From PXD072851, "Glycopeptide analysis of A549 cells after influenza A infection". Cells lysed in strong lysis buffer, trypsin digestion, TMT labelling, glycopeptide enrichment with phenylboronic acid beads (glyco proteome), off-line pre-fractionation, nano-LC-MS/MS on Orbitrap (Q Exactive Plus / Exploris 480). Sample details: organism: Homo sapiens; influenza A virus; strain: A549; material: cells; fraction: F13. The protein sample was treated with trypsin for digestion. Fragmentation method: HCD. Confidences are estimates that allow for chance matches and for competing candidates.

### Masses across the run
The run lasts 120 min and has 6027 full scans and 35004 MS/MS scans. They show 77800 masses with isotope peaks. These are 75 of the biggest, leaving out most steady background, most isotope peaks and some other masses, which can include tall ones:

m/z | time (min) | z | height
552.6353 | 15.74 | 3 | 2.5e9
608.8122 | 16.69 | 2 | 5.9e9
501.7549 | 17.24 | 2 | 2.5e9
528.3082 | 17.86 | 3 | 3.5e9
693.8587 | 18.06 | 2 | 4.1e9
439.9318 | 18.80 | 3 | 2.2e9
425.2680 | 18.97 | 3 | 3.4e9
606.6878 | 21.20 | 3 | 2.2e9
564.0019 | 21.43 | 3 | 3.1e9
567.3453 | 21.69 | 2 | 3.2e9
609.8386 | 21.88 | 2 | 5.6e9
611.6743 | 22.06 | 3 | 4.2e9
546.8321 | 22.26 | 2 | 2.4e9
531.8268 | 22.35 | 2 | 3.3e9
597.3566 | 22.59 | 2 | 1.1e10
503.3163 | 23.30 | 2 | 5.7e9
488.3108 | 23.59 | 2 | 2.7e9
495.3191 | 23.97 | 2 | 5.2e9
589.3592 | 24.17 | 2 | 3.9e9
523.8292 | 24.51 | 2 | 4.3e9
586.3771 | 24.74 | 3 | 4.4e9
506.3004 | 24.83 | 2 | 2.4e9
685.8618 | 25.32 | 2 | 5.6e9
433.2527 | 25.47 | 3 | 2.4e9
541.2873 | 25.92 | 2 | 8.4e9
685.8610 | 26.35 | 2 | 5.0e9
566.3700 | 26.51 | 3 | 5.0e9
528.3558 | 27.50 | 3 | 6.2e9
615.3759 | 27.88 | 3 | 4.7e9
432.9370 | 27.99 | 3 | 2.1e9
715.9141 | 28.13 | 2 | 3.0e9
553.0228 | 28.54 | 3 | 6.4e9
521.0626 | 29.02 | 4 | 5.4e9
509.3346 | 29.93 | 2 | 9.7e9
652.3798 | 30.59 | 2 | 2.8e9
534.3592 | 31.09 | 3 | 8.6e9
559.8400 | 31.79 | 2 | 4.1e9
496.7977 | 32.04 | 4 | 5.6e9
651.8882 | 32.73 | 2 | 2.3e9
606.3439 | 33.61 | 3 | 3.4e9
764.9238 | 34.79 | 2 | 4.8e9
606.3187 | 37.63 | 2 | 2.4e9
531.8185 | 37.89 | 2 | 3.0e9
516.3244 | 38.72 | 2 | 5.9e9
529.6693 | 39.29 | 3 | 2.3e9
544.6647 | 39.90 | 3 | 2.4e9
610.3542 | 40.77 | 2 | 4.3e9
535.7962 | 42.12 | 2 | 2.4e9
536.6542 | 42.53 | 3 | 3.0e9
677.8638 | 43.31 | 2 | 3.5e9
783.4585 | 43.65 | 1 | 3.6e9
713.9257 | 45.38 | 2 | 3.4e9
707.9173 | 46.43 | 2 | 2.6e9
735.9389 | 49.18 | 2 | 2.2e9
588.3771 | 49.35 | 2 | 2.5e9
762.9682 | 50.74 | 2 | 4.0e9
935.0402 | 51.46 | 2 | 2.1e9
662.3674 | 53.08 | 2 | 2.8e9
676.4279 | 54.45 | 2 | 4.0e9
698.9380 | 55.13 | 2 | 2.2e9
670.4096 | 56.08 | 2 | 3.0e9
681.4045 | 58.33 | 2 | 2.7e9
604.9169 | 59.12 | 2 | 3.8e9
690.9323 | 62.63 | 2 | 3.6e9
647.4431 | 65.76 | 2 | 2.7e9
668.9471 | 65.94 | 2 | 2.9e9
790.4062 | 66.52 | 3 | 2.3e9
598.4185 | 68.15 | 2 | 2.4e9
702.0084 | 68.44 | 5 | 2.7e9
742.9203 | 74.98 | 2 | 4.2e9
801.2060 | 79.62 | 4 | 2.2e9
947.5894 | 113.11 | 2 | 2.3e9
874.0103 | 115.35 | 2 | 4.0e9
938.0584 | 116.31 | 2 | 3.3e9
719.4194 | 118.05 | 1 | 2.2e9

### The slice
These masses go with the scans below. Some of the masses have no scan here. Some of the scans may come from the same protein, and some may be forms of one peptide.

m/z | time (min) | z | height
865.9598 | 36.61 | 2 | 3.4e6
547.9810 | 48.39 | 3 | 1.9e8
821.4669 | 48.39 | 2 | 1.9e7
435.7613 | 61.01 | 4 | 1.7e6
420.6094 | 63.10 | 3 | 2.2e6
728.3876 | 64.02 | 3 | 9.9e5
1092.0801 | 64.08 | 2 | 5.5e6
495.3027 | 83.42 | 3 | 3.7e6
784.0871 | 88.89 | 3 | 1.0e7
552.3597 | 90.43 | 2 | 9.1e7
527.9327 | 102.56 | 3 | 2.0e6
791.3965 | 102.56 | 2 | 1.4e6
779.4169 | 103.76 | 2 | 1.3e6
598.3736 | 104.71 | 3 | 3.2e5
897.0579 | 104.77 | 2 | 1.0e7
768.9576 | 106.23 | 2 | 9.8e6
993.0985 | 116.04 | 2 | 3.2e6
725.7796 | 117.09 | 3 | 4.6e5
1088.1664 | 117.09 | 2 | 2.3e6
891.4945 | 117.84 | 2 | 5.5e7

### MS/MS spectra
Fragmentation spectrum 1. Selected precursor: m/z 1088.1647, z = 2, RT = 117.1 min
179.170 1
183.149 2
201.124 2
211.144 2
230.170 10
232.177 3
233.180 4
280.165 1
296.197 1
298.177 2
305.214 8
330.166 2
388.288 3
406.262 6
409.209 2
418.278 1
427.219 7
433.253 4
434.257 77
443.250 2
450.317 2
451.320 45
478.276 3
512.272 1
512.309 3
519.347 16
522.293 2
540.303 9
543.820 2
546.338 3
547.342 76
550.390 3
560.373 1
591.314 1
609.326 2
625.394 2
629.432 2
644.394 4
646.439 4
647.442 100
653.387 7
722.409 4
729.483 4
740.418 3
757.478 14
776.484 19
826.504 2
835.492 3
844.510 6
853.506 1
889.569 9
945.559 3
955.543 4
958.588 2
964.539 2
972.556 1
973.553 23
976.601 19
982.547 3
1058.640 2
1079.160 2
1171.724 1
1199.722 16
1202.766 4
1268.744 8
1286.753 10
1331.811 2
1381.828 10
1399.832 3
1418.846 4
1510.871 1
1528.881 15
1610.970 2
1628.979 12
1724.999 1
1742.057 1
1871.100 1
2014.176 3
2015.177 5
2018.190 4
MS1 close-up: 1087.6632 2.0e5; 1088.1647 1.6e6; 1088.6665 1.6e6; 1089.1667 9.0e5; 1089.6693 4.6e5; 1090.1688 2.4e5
Annotation:
ion	m/z
y3	647.442
b1	434.257
b2	547.342
y1	451.320
b6	973.553
y4	776.484
y6	976.601
a2	519.347
b8	1199.722
b11	1528.881
b4	757.478
y12	1628.979
b10-H2O	1381.828
b9	1286.753
y5	889.569
internal PLSEI	540.303
b9-H2O	1268.744
tag ion	305.214
internal PLSE	427.219
internal PLSEIL	653.387
b5	844.510
a1	406.262
b6-H2O	955.543
a4	729.483
y8	1202.766
b3	644.394
y10	1418.846
y2	550.390
a6	945.559
b10	1399.832
internal LSE	330.166
parent-H2O^2	1079.160
internal LSEI	443.250
internal IP-CO	183.149
y9	1331.811
internal LS	201.124
y6-H2O	958.588
b5-H2O	826.504
internal PLS	298.177
y3-H2O	629.432
y12-H2O	1610.970
internal IP	211.144
y13	1742.057
b11-H2O	1510.871
b13	1724.999
internal PLS-H2O	280.165
a8	1171.724
Match: (tmtpro)-EIPLSEILSLEPVK(tmtpro)
How sure: secure

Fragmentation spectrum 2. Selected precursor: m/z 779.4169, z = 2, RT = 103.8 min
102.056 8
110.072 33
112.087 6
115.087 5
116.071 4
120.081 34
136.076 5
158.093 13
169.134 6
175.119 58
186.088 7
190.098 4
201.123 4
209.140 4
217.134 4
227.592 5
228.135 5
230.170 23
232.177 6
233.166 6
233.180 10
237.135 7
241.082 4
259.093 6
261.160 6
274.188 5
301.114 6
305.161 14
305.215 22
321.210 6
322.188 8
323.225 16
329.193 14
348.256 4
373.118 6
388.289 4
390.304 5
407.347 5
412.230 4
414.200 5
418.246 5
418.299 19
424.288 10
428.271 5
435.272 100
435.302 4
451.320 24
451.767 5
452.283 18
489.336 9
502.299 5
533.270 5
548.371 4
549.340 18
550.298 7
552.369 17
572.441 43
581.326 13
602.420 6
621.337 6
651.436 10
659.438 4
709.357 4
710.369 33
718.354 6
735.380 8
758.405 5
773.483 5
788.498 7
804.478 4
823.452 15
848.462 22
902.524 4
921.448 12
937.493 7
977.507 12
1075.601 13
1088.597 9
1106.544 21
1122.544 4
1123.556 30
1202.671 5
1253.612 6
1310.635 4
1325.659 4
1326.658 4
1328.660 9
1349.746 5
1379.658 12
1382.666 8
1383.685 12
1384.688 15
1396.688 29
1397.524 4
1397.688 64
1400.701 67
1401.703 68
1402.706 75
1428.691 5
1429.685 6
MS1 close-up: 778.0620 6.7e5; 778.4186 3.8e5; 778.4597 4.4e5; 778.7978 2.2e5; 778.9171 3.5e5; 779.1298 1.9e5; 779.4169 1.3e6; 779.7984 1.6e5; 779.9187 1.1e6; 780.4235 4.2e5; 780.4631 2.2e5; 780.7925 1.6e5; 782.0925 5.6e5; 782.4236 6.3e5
Annotation:
ion	m/z
y3	435.272
y1	175.119
F immonium	120.081
b3	710.369
b7	1123.556
tag ion	305.215
y7	848.462
y9	1106.544
b1	452.283
b4	823.452
y2-NH3	305.161
y1-NH3	158.093
b2	581.326
y8	977.507
a1	424.288
E immonium	102.056
y2	322.188
y6	735.380
b5	937.493
y4	550.298
y6-NH3	718.354
R-NH3 immonium	112.087
y5	621.337
internal NAD	301.114
y3-NH3	418.246
y4-NH3	533.270
internal LNAD	414.200
Match: (tmtpro)-FEELNADLFR
How sure: secure

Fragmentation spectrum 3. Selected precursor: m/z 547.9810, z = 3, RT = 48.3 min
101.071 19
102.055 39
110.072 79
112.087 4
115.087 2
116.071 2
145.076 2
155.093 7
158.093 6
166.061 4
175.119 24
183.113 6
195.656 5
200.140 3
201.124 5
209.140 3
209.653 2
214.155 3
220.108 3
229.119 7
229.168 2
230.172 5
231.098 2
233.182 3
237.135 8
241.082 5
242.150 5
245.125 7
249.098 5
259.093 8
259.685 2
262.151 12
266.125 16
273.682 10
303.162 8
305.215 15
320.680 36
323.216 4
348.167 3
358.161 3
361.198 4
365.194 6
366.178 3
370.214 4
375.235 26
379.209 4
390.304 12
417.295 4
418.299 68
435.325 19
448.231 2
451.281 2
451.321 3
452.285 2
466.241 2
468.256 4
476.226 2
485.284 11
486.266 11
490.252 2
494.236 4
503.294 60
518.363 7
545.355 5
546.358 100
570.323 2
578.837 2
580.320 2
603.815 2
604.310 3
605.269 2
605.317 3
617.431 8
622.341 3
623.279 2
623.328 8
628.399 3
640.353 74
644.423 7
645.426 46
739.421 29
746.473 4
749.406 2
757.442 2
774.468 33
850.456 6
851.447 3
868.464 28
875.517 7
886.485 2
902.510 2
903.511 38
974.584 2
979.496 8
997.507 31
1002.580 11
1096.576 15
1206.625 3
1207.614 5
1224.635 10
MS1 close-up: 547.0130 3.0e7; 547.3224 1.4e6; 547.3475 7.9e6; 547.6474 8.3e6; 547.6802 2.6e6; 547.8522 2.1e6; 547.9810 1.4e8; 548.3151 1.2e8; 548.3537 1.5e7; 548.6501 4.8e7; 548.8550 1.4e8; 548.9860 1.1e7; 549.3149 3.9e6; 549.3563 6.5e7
Annotation:
ion	m/z
b2	546.358
H immonium	110.072
y5	640.353
b1	418.299
y4	503.294
b3	645.426
E immonium	102.055
b5	903.511
y5^2	320.680
b4	774.468
y8	997.507
y6	739.421
y7	868.464
y3	375.235
y1	175.119
Q immonium	101.071
internal HQ	266.125
y9	1096.576
tag ion	305.215
y2	262.151
a1	390.304
y4-NH3	486.266
y4-H2O	485.284
b6	1002.580
y10	1224.635
internal VH	237.135
y8-H2O	979.496
internal EE	259.093
a3	617.431
y5-NH3	623.328
y2-NH3	245.125
a5	875.517
a2	518.363
internal VE	229.119
y1-NH3	158.093
internal LS-H2O	183.113
y7-H2O	850.456
internal VHQ	365.194
internal LS	201.124
y10-NH3	1207.614
internal EE-H2O	241.082
internal QL	242.150
y6^2	370.214
internal HQL	379.209
internal EVHQ	494.236
R-NH3 immonium	112.087
a4	746.473
internal EVH	366.178
b3-NH3	628.399
internal QL-CO	214.155
y10-H2O	1206.625
y10-NH3^2	604.310
internal EVH-H2O	348.167
y5-H2O	622.341
internal VEE	358.161
internal VH-CO	209.140
a6	974.584
b4-NH3	757.442
b7^2	570.323
y10-H2O^2	603.815
internal HQLS	466.241
y8-H2O^2	490.252
internal EE-CO	231.098
b5-NH3	886.485
Match: (tmtpro)-LQVEEVHQLSR
How sure: secure

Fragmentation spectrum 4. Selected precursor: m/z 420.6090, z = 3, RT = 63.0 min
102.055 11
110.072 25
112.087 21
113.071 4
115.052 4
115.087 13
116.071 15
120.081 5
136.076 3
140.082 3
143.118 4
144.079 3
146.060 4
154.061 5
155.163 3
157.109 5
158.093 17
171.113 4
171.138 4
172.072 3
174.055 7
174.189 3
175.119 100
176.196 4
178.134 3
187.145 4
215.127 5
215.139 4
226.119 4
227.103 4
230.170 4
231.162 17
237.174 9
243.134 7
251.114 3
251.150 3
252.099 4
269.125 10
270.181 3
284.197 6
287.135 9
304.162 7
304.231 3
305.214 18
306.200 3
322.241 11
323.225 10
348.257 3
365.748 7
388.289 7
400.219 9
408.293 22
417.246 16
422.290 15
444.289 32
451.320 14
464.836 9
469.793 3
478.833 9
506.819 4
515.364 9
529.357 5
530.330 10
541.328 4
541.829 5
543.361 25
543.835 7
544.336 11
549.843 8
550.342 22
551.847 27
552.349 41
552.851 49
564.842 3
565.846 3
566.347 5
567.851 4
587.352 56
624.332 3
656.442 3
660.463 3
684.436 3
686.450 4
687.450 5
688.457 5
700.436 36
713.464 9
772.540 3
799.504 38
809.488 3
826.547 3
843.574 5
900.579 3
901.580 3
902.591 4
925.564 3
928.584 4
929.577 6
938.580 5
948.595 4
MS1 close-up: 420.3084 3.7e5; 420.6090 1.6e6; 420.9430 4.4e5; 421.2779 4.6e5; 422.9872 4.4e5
Annotation:
ion	m/z
y1	175.119
y5	587.352
y7	799.504
y6	700.436
R-NH3 immonium	112.087
tag ion	305.214
b1^2	231.162
y1-NH3	158.093
y3	417.246
b5^2	422.290
E immonium	102.055
y4	530.330
b6^2	478.833
b4-NH3	713.464
y2-NH3	287.135
y3-NH3	400.219
y2	304.162
b4^2	365.748
internal LGL	284.197
b5	843.574
y1-H2O	157.109
b5-NH3	826.547
internal VLG	270.181
b3-NH3	656.442
Match: (tmtpro)-RVLGLLER
How sure: secure

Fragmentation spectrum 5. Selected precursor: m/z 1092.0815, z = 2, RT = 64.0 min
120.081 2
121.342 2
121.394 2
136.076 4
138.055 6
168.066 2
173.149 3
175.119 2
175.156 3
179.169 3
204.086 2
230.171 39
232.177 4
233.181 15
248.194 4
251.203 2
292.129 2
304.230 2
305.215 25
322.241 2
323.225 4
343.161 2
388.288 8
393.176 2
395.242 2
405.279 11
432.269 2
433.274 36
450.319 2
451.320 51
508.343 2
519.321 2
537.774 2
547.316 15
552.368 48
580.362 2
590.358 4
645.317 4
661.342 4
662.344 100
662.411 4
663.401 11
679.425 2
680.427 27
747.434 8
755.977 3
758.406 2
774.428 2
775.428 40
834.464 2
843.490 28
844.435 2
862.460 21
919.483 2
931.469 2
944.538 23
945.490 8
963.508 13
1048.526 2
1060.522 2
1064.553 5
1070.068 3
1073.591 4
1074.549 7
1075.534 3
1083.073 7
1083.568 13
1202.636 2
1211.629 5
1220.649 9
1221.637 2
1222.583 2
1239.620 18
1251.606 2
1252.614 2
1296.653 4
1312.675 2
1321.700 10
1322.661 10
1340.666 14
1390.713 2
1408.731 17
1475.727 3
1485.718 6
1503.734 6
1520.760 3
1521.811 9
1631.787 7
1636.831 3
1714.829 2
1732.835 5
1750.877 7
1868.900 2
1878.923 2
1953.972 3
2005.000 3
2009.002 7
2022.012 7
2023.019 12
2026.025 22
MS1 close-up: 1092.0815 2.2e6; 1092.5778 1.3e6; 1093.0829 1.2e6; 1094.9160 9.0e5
Annotation:
ion	m/z
b3	662.344
y1	451.320
y2	552.368
b4	775.428
b1	433.274
y4	843.490
y3	680.427
tag ion	305.215
y5	944.538
b5	862.460
b8	1239.620
y9	1408.731
b2	547.316
b9	1340.666
b6	963.508
parent-NH3^2	1083.568
y3-NH3	663.401
a1	405.279
b9-H2O	1322.661
y8	1321.700
y7	1220.649
y10	1521.811
b6-H2O	945.490
a4	747.434
b7-H2O	1074.549
y12	1750.877
b11	1631.787
parent-H2O^2	1083.073
b10	1503.734
b10-H2O	1485.718
b12	1732.835
a8	1211.629
Y immonium	136.076
y6-H2O	1073.591
b3-NH3	645.317
y3-H2O	662.411
y11	1636.831
a10	1475.727
a2	519.321
a9	1312.675
F immonium	120.081
y7-H2O	1202.636
y9-H2O	1390.713
internal YQ	292.129
b8-NH3	1222.583
internal TYQ	393.176
b12-H2O	1714.829
a5	834.464
internal NDI	343.161
b4-NH3	758.406
Match: (tmtpro)-QNDISTEFTYQTK(tmtpro)
How sure: secure

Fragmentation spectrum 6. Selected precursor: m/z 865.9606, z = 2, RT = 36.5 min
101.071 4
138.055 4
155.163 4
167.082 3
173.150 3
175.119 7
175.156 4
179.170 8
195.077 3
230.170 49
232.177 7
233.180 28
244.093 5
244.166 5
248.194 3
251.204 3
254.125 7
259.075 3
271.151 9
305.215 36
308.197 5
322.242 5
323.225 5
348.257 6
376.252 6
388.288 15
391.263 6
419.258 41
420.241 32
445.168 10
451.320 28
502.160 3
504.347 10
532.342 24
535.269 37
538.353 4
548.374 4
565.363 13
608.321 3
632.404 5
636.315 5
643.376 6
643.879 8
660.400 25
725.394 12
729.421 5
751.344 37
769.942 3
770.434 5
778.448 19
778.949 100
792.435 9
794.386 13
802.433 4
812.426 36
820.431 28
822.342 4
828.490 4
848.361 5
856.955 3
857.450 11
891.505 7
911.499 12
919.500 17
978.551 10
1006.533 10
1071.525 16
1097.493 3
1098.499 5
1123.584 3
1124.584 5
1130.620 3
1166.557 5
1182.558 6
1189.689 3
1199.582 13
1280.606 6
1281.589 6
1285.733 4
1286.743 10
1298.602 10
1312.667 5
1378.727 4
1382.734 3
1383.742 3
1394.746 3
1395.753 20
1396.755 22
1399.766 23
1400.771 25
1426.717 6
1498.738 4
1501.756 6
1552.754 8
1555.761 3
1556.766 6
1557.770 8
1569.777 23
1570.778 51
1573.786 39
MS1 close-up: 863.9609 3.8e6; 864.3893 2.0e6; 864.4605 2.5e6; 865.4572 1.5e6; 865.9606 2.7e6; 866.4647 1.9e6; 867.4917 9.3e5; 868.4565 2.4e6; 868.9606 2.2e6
Annotation:
ion	m/z
b1	419.258
y4	812.426
tag ion	305.215
y1	451.320
b4	820.431
b3	660.400
b2	532.342
b5	919.500
y6	1071.525
y7	1199.582
y2	565.363
y3	725.394
y5	911.499
parent-NH3^2	857.450
a2	504.347
b6	1006.533
a4	792.435
a5	891.505
b3-NH3	643.376
b8	1280.606
a1	391.263
y7-NH3	1182.558
b7	1166.557
y8	1312.667
a3	632.404
Q immonium	101.071
parent-H2O^2	856.955
Match: (tmtpro)-NIQC(cam)VSC(cam)NK(tmtpro)
How sure: secure

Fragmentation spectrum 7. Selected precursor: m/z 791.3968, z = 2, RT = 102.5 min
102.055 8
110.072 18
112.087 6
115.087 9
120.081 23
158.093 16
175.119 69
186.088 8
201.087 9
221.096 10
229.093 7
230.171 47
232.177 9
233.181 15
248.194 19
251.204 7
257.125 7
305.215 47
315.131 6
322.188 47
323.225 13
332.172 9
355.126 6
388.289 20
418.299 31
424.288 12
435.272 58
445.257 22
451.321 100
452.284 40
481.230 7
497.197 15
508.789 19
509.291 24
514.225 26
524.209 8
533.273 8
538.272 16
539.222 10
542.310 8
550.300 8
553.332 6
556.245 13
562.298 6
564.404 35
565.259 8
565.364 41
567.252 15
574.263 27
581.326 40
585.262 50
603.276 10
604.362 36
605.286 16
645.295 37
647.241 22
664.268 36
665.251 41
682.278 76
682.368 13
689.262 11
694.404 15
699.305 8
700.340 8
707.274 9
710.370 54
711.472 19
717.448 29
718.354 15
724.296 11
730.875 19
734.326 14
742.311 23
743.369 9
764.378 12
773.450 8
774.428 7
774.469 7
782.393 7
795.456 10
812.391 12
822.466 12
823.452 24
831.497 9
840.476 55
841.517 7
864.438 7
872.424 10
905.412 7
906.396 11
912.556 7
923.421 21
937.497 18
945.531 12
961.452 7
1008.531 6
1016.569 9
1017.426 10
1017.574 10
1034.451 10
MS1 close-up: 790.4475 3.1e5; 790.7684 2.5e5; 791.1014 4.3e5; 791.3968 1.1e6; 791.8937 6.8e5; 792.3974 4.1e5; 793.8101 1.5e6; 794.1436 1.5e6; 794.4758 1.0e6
Against scan 2, the neutral mass is about 23.96 Da heavier. The peaks in common include that scan's b1, b2, b3, b4, b5, y1, y2 and y3. Shifted by that mass: that scan's y4 to 574.263, y5 to 645.295, y7 to 872.424.
Annotation:
ion	m/z
y1	175.119
y3	435.272
b3	710.370
y2	322.188
tag ion	305.215
b1	452.284
b2	581.326
y5	645.295
y4	574.263
b4	823.452
F immonium	120.081
y6-NH3	742.311
b5	937.497
y1-NH3	158.093
y4-H2O	556.245
a3	682.368
a1	424.288
a4	795.456
y7	872.424
E immonium	102.055
parent-H2O^2	782.393
b6	1008.531
a2	553.332
R-NH3 immonium	112.087
Match: (tmtpro)-FEELNADLFR plus an aluminium ion in place of three protons (+23.958 Da), site not determined
How sure: probable

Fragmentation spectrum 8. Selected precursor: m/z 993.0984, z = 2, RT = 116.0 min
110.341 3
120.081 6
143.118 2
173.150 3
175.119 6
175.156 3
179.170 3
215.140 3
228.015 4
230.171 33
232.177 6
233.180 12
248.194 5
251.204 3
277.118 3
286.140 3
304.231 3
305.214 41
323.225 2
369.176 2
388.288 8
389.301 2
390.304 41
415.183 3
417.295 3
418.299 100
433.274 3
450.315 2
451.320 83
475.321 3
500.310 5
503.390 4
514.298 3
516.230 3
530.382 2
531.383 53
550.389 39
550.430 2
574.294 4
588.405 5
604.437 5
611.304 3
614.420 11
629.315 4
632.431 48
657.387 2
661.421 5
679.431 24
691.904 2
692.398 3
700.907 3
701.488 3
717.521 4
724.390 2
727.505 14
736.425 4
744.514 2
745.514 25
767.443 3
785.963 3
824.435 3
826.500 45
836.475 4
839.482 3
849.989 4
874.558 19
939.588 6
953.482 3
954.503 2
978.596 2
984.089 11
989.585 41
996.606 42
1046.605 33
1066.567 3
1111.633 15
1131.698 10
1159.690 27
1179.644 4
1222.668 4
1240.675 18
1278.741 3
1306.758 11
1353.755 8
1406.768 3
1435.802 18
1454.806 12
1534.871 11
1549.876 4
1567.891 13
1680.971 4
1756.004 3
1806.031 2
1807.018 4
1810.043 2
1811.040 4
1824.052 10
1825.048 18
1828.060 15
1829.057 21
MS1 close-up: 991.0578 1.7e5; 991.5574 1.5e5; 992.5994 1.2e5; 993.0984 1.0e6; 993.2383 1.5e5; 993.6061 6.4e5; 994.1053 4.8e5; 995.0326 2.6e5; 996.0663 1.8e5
Annotation:
ion	m/z
b1	418.299
y1	451.320
b2	531.383
b3	632.431
y4	826.500
y6	996.606
b6	989.585
a1	390.304
tag ion	305.214
y2	550.389
b7	1046.605
b8	1159.690
b4	745.514
y3	679.431
b5	874.558
y8	1240.675
b10	1435.802
y7	1111.633
b4-H2O	727.505
y11	1567.891
y10	1454.806
b9	1306.758
parent-H2O^2	984.089
b3-H2O	614.420
b11	1534.871
a8	1131.698
y9	1353.755
y5	939.588
F immonium	120.081
y3-H2O	661.421
a3	604.437
a4	717.521
a2	503.390
y8-H2O	1222.668
y11-H2O	1549.876
internal IEDG	415.183
internal FE	277.118
internal LT	215.140
internal DGI	286.140
y6-H2O	978.596
Match: (tmtpro)-ILTIEDGIFEVK(tmtpro)
How sure: secure

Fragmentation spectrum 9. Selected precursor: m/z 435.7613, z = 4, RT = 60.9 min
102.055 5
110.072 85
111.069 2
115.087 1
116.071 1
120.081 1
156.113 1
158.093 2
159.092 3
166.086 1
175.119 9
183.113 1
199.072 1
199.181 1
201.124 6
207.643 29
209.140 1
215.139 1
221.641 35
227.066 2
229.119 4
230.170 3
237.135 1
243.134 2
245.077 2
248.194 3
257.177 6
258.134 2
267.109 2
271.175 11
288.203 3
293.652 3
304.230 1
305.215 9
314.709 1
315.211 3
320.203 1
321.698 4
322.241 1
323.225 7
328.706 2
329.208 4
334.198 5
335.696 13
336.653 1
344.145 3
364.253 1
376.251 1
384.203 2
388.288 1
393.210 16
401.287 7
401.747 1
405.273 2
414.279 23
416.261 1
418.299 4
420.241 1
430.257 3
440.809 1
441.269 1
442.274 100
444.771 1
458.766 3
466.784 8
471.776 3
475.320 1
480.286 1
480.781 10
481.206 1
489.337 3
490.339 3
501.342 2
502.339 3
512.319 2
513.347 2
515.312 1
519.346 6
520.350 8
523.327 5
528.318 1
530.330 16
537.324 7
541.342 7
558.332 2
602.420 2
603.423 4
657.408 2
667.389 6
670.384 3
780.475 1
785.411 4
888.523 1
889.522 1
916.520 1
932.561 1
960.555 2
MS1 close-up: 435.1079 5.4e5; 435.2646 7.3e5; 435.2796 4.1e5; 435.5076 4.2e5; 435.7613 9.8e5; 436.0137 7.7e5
Annotation:
ion	m/z
H immonium	110.072
y4	530.330
y2-NH3	271.175
b6^2	480.781
y1	175.119
tag ion	305.215
y3	401.287
b7^2	537.324
y5	667.389
E immonium	102.055
y5^2	334.198
b6-H2O^2	471.776
b5^2	430.257
y2	288.203
y1-NH3	158.093
y4-H2O	512.319
b6	960.555
b2-NH3	558.332
a6	932.561
b4^2	401.747
b7-H2O^2	528.318
y7^2	441.269
y6	780.475
Match: (tmtpro)-RNLNGTLHELLR
How sure: secure

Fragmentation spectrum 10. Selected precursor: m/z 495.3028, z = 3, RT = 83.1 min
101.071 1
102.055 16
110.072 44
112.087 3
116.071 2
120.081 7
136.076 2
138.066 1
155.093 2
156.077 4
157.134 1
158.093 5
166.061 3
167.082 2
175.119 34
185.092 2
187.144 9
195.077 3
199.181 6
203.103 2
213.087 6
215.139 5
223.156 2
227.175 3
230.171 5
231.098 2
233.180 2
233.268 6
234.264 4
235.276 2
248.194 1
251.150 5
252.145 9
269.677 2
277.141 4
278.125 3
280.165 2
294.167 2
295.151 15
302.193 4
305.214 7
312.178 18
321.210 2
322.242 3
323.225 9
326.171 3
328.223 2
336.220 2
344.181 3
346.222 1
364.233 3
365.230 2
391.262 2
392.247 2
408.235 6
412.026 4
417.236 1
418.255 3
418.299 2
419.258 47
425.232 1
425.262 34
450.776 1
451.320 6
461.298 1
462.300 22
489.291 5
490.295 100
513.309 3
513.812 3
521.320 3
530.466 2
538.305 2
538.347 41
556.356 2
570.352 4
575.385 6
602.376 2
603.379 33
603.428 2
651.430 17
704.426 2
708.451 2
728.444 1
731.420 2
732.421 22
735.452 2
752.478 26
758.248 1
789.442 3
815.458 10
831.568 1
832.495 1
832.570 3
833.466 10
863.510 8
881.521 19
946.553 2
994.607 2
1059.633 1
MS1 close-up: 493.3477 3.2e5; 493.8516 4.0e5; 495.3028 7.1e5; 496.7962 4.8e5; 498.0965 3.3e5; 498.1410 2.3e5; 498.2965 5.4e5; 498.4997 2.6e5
Annotation:
ion	m/z
b2	490.295
b1	419.258
H immonium	110.072
y4	538.347
y1	175.119
y3	425.262
b3	603.379
y6	752.478
a2	462.300
b4	732.421
y7	881.521
y2	312.178
y5	651.430
E immonium	102.055
y2-NH3	295.151
b5	833.466
b5-H2O	815.458
internal TL-CO	187.144
y7-H2O	863.510
tag ion	305.214
y3-NH3	408.235
a3	575.385
internal LL-CO	199.181
internal ET-H2O	213.087
internal TL	215.139
internal IH	251.150
y1-NH3	158.093
internal LL	227.175
y4-NH3	521.320
internal LET	344.181
internal LET-H2O	326.171
R-NH3 immonium	112.087
internal LIH	364.233
a1	391.262
b6	946.553
y4^2	269.677
internal TLL	328.223
internal IH-CO	223.156
y6-NH3	735.452
y2-H2O	294.167
a4	704.426
y8	994.607
internal ET-CO	203.103
internal ET	231.098
b7	1059.633
Match: (tmtpro)-NALETLLIHR
How sure: secure

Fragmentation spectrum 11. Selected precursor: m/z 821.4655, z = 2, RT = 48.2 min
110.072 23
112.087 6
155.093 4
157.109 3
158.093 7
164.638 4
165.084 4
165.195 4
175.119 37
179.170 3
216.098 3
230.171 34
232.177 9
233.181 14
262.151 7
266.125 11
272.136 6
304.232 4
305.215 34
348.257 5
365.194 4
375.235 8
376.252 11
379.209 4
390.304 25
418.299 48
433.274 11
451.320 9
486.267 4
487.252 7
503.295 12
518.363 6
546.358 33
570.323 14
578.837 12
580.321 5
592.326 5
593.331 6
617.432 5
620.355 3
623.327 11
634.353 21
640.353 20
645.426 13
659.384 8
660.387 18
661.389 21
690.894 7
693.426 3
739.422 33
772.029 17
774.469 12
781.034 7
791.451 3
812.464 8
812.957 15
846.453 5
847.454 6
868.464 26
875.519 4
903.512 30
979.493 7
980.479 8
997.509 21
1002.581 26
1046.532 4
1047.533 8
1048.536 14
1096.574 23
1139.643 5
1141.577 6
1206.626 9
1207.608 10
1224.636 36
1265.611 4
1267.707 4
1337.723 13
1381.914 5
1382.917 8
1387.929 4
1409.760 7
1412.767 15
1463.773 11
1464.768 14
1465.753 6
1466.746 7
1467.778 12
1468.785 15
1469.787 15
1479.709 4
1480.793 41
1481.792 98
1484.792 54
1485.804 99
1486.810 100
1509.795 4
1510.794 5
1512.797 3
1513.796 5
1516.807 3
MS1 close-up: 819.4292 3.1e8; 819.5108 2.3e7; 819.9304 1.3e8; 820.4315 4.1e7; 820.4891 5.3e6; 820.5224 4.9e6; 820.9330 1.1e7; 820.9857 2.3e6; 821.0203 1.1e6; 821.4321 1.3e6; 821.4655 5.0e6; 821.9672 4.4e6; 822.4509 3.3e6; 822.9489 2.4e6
The same neutral mass as scan 3, in a different charge state and at about the same time. The peaks in common include scan 3's y3, y4, y5, y6, y7, y8, y9 and y10.
Annotation:
ion	m/z
b1	418.299
y1	175.119
y10	1224.636
tag ion	305.215
b2	546.358
y6	739.422
b5	903.512
b6	1002.581
y7	868.464
a1	390.304
y9	1096.574
H immonium	110.072
y8	997.509
b8^2	634.353
y5	640.353
parent-NH3^2	812.957
b7^2	570.323
b3	645.426
b4	774.469
y4	503.295
y5-NH3	623.327
y10-NH3	1207.608
y10-H2O	1206.626
parent-H2O^2	812.464
y8-NH3	980.479
y3	375.235
b9^2	690.894
y8-H2O	979.493
y2	262.151
y1-NH3	158.093
R-NH3 immonium	112.087
a2	518.363
b7	1139.643
a3	617.432
internal HQL	379.209
y4-NH3	486.267
internal VHQ	365.194
a5	875.519
b8	1267.707
y1-H2O	157.109
Match: (tmtpro)-LQVEEVHQLSR
How sure: secure

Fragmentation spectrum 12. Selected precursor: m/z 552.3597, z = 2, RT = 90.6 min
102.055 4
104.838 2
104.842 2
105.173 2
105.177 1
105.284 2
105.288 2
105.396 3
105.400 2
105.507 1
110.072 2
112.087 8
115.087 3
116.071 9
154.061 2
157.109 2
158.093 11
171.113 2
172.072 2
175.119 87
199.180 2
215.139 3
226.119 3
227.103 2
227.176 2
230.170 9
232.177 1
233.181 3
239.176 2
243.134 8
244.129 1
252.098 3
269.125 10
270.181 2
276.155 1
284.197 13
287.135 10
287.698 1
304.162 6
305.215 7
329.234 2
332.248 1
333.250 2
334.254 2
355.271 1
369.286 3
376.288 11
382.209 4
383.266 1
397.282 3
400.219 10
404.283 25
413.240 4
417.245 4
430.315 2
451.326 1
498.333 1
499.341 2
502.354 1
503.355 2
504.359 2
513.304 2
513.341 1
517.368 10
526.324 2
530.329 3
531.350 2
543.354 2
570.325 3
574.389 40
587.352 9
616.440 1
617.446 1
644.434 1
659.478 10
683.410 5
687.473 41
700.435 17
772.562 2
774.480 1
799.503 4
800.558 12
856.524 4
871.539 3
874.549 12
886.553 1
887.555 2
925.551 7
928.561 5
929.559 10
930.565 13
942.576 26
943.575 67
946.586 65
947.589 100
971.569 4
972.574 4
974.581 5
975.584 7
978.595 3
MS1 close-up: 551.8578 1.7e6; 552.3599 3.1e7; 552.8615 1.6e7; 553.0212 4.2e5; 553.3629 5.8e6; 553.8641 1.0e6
Relative to scan 4, the neutral mass is about 156.10 Da lighter. Recurring here: that scan's y1, y2, y3, y4, y5 and y6. Moved by the same mass: that scan's b5 to 687.473 (b4 here).
Annotation:
ion	m/z
y1	175.119
b4	687.473
b3	574.389
b1	404.283
y6	700.435
internal LGL	284.197
b5	800.558
y1-NH3	158.093
a1	376.288
a4	659.478
b2	517.368
y2-NH3	287.135
y3-NH3	400.219
y5	587.352
R-NH3 immonium	112.087
tag ion	305.215
y2	304.162
y6-NH3	683.410
y3	417.245
E immonium	102.055
internal GLLE	413.240
y5-NH3	570.325
y4	530.329
internal LGLL	397.282
y1-H2O	157.109
y4-NH3	513.304
parent-H2O^2	543.354
a5	772.562
Match: (tmtpro)-VLGLLER
How sure: secure

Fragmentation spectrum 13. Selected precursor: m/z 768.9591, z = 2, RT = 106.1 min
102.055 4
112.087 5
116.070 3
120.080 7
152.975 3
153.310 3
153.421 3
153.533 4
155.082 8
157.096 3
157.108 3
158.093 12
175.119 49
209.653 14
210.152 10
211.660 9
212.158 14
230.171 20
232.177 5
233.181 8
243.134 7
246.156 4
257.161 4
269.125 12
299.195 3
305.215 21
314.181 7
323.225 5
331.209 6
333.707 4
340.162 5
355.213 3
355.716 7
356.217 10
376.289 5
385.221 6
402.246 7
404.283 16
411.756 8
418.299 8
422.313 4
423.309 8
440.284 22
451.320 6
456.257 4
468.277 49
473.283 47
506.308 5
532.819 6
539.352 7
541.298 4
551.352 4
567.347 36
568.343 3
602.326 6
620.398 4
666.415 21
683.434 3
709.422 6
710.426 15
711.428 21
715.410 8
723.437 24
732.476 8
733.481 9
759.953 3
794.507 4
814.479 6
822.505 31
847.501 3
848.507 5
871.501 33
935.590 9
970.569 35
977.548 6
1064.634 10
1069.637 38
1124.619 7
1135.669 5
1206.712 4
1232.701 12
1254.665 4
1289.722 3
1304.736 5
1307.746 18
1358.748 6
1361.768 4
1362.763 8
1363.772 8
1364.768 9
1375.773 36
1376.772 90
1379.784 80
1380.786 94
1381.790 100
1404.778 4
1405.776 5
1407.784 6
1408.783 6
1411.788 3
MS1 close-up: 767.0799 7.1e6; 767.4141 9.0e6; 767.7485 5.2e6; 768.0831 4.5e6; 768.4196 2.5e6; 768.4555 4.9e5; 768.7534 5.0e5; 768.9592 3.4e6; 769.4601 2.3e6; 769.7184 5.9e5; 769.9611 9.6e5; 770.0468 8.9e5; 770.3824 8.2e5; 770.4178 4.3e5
Annotation:
ion	m/z
b1	468.277
y1	175.119
y5	473.283
y11	1069.637
b2	567.347
y10	970.569
y9	871.501
b5	822.505
b4	723.437
a1	440.284
tag ion	305.215
b3	666.415
y1-NH3	158.093
b7	1064.634
b6	935.590
y7	715.410
y3-NH3	314.181
a2	539.352
y4	402.246
y4-NH3	385.221
y8	814.479
y6	602.326
y3	331.209
b8	1135.669
R-NH3 immonium	112.087
a5	794.507
y2-NH3	257.161
y5-NH3	456.257
E immonium	102.055
b9	1206.712
parent-H2O^2	759.953
y1-H2O	157.108
Match: (tmtpro)-YVVGVLEAAGVR
How sure: secure

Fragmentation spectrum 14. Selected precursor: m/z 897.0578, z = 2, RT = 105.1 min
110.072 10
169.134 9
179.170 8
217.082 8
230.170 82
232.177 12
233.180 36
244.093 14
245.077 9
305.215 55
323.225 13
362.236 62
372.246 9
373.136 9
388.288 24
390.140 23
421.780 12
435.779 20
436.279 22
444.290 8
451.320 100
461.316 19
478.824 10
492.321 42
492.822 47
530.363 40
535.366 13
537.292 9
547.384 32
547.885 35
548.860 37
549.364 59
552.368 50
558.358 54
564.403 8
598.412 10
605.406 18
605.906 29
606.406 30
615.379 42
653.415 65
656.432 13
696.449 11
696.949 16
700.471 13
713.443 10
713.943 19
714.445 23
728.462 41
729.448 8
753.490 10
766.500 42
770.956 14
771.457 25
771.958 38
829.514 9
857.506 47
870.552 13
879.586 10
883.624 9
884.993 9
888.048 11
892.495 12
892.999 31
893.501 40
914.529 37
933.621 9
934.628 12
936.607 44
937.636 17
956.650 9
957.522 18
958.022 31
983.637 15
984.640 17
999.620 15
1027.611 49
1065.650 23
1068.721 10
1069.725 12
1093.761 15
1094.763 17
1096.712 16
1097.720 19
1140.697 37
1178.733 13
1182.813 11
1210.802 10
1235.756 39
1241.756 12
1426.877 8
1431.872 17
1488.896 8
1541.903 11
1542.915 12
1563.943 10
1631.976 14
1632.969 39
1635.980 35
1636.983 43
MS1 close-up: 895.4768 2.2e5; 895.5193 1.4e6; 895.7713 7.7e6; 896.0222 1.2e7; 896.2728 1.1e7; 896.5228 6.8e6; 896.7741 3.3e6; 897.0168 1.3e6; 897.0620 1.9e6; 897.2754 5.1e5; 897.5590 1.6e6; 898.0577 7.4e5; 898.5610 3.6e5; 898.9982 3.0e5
Annotation:
ion	m/z
y1	451.320
y3	653.415
b1	362.236
tag ion	305.215
b3	558.358
y2	552.368
b8	1027.611
b6	857.506
y6	936.607
y4	766.500
b4	615.379
b5	728.462
a3	530.363
y9	1235.756
b9	1140.697
b7	914.529
y7	1065.650
y11	1431.872
a8	999.620
a5	700.471
y8	1178.733
parent-H2O^2	888.048
y5	879.586
a6	829.514
Match: (tmtpro)-GPVGLEGLLTTK(tmtpro)
How sure: secure

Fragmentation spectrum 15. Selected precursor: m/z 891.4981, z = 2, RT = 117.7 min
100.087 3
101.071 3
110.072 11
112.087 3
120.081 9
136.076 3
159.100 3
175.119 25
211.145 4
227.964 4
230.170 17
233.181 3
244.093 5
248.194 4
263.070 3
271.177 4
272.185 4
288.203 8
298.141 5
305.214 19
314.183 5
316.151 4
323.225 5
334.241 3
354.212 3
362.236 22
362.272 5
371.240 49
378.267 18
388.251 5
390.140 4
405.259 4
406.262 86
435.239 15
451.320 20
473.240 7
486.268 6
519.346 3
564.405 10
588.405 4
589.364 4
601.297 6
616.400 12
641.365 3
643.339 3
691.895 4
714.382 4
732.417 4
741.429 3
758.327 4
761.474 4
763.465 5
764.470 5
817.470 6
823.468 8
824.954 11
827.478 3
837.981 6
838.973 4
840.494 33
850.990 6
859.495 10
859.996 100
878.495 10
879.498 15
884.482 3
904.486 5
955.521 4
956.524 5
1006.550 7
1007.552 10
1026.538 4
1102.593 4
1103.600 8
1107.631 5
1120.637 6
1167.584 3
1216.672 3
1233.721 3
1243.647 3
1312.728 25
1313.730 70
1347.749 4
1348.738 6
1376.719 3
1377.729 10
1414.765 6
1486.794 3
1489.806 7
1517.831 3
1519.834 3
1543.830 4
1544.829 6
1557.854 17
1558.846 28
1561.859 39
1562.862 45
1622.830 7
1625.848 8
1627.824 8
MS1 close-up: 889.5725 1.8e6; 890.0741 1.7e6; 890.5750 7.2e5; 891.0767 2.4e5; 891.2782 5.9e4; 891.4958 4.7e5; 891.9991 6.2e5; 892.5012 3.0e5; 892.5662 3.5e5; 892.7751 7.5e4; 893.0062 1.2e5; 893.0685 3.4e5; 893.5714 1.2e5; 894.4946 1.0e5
Annotation:
ion	m/z
b1	406.262
y3-CH4SO	371.240
y7-CH4SO	840.494
y1	175.119
y11-CH4SO	1312.728
tag ion	305.214
a1	378.267
y3	435.239
b3	616.400
parent-CH4SO^2	859.495
b5	878.495
F immonium	120.081
y2	288.203
b6	1006.550
internal PLFD	473.240
internal PLFDQ	601.297
y4-CH4SO	486.268
y7	904.486
b4	763.465
y8-CH4SO 13C	956.524
a3	588.405
internal PLFDQI	714.382
y8-CH4SO	955.521
y9-CH4SO	1102.593
y2-NH3	271.177
b9	1347.749
y11	1376.719
Q immonium	101.071
R-NH3 immonium	112.087
Match: (tmtpro)-TPLFDQIIDM(ox)LR
How sure: secure

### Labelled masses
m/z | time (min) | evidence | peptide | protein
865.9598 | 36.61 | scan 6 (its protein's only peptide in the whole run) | (tmtpro)-NIQC(cam)VSC(cam)NK(tmtpro) | ZNF652 (rests on one peptide)
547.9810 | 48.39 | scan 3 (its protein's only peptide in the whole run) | (tmtpro)-LQVEEVHQLSR | DIABLO (rests on one peptide)
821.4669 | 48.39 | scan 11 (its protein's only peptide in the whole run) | (tmtpro)-LQVEEVHQLSR | DIABLO (rests on one peptide)
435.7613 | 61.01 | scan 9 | (tmtpro)-RNLNGTLHELLR | ALDH18A1
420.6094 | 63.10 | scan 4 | (tmtpro)-RVLGLLER | EARS2
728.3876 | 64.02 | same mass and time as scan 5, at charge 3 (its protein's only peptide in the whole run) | (tmtpro)-QNDISTEFTYQTK(tmtpro) | RBKS (rests on one peptide)
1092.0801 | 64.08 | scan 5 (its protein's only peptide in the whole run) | (tmtpro)-QNDISTEFTYQTK(tmtpro) | RBKS (rests on one peptide)
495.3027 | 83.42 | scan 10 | (tmtpro)-NALETLLIHR | ALDH18A1
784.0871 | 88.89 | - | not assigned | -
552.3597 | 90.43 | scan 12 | (tmtpro)-VLGLLER | EARS2
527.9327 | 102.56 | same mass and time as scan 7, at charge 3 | (tmtpro)-FEELNADLFR and an aluminium ion in place of three protons (+23.958 Da), position not fixed by the fragments | HSPA8 (or a close relative)
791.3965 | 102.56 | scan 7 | (tmtpro)-FEELNADLFR, carrying an aluminium ion in place of three protons (+23.958 Da) at an undetermined site | HSPA8 (or a close relative)
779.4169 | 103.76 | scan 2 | (tmtpro)-FEELNADLFR | HSPA8 (or a close relative)
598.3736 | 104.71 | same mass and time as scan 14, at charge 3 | (tmtpro)-GPVGLEGLLTTK(tmtpro) | ALDH18A1
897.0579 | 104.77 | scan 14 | (tmtpro)-GPVGLEGLLTTK(tmtpro) | ALDH18A1
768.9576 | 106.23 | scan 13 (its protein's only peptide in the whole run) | (tmtpro)-YVVGVLEAAGVR | FKRP (rests on one peptide)
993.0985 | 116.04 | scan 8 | (tmtpro)-ILTIEDGIFEVK(tmtpro) | HSPA8 (or a close relative)
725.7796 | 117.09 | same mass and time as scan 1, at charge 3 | (tmtpro)-EIPLSEILSLEPVK(tmtpro) | PRKD1
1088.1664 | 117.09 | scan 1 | (tmtpro)-EIPLSEILSLEPVK(tmtpro) | PRKD1
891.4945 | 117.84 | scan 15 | (tmtpro)-TPLFDQIIDM(ox)LR | ALDH18A1

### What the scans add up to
- Scans 2, 7 and 8: 2 peptides of Heat shock cognate 71 kDa protein (HSPA8, P11142). These scans cover residues 209-220 and 302-311 of its 646 residues. Each could also come from a close relative.
- Scans 4 and 12: 2 peptides of Nondiscriminating glutamyl-tRNA synthetase EARS2, mitochondrial (EARS2, Q5JPH6). These scans cover residues 448-455 of its 523 residues.
- Scans 9, 10, 14 and 15: 4 peptides of Delta-1-pyrroline-5-carboxylate synthase (ALDH18A1, P54886). These scans cover residues 201-212, 613-622, 627-638 and 750-761 of its 795 residues.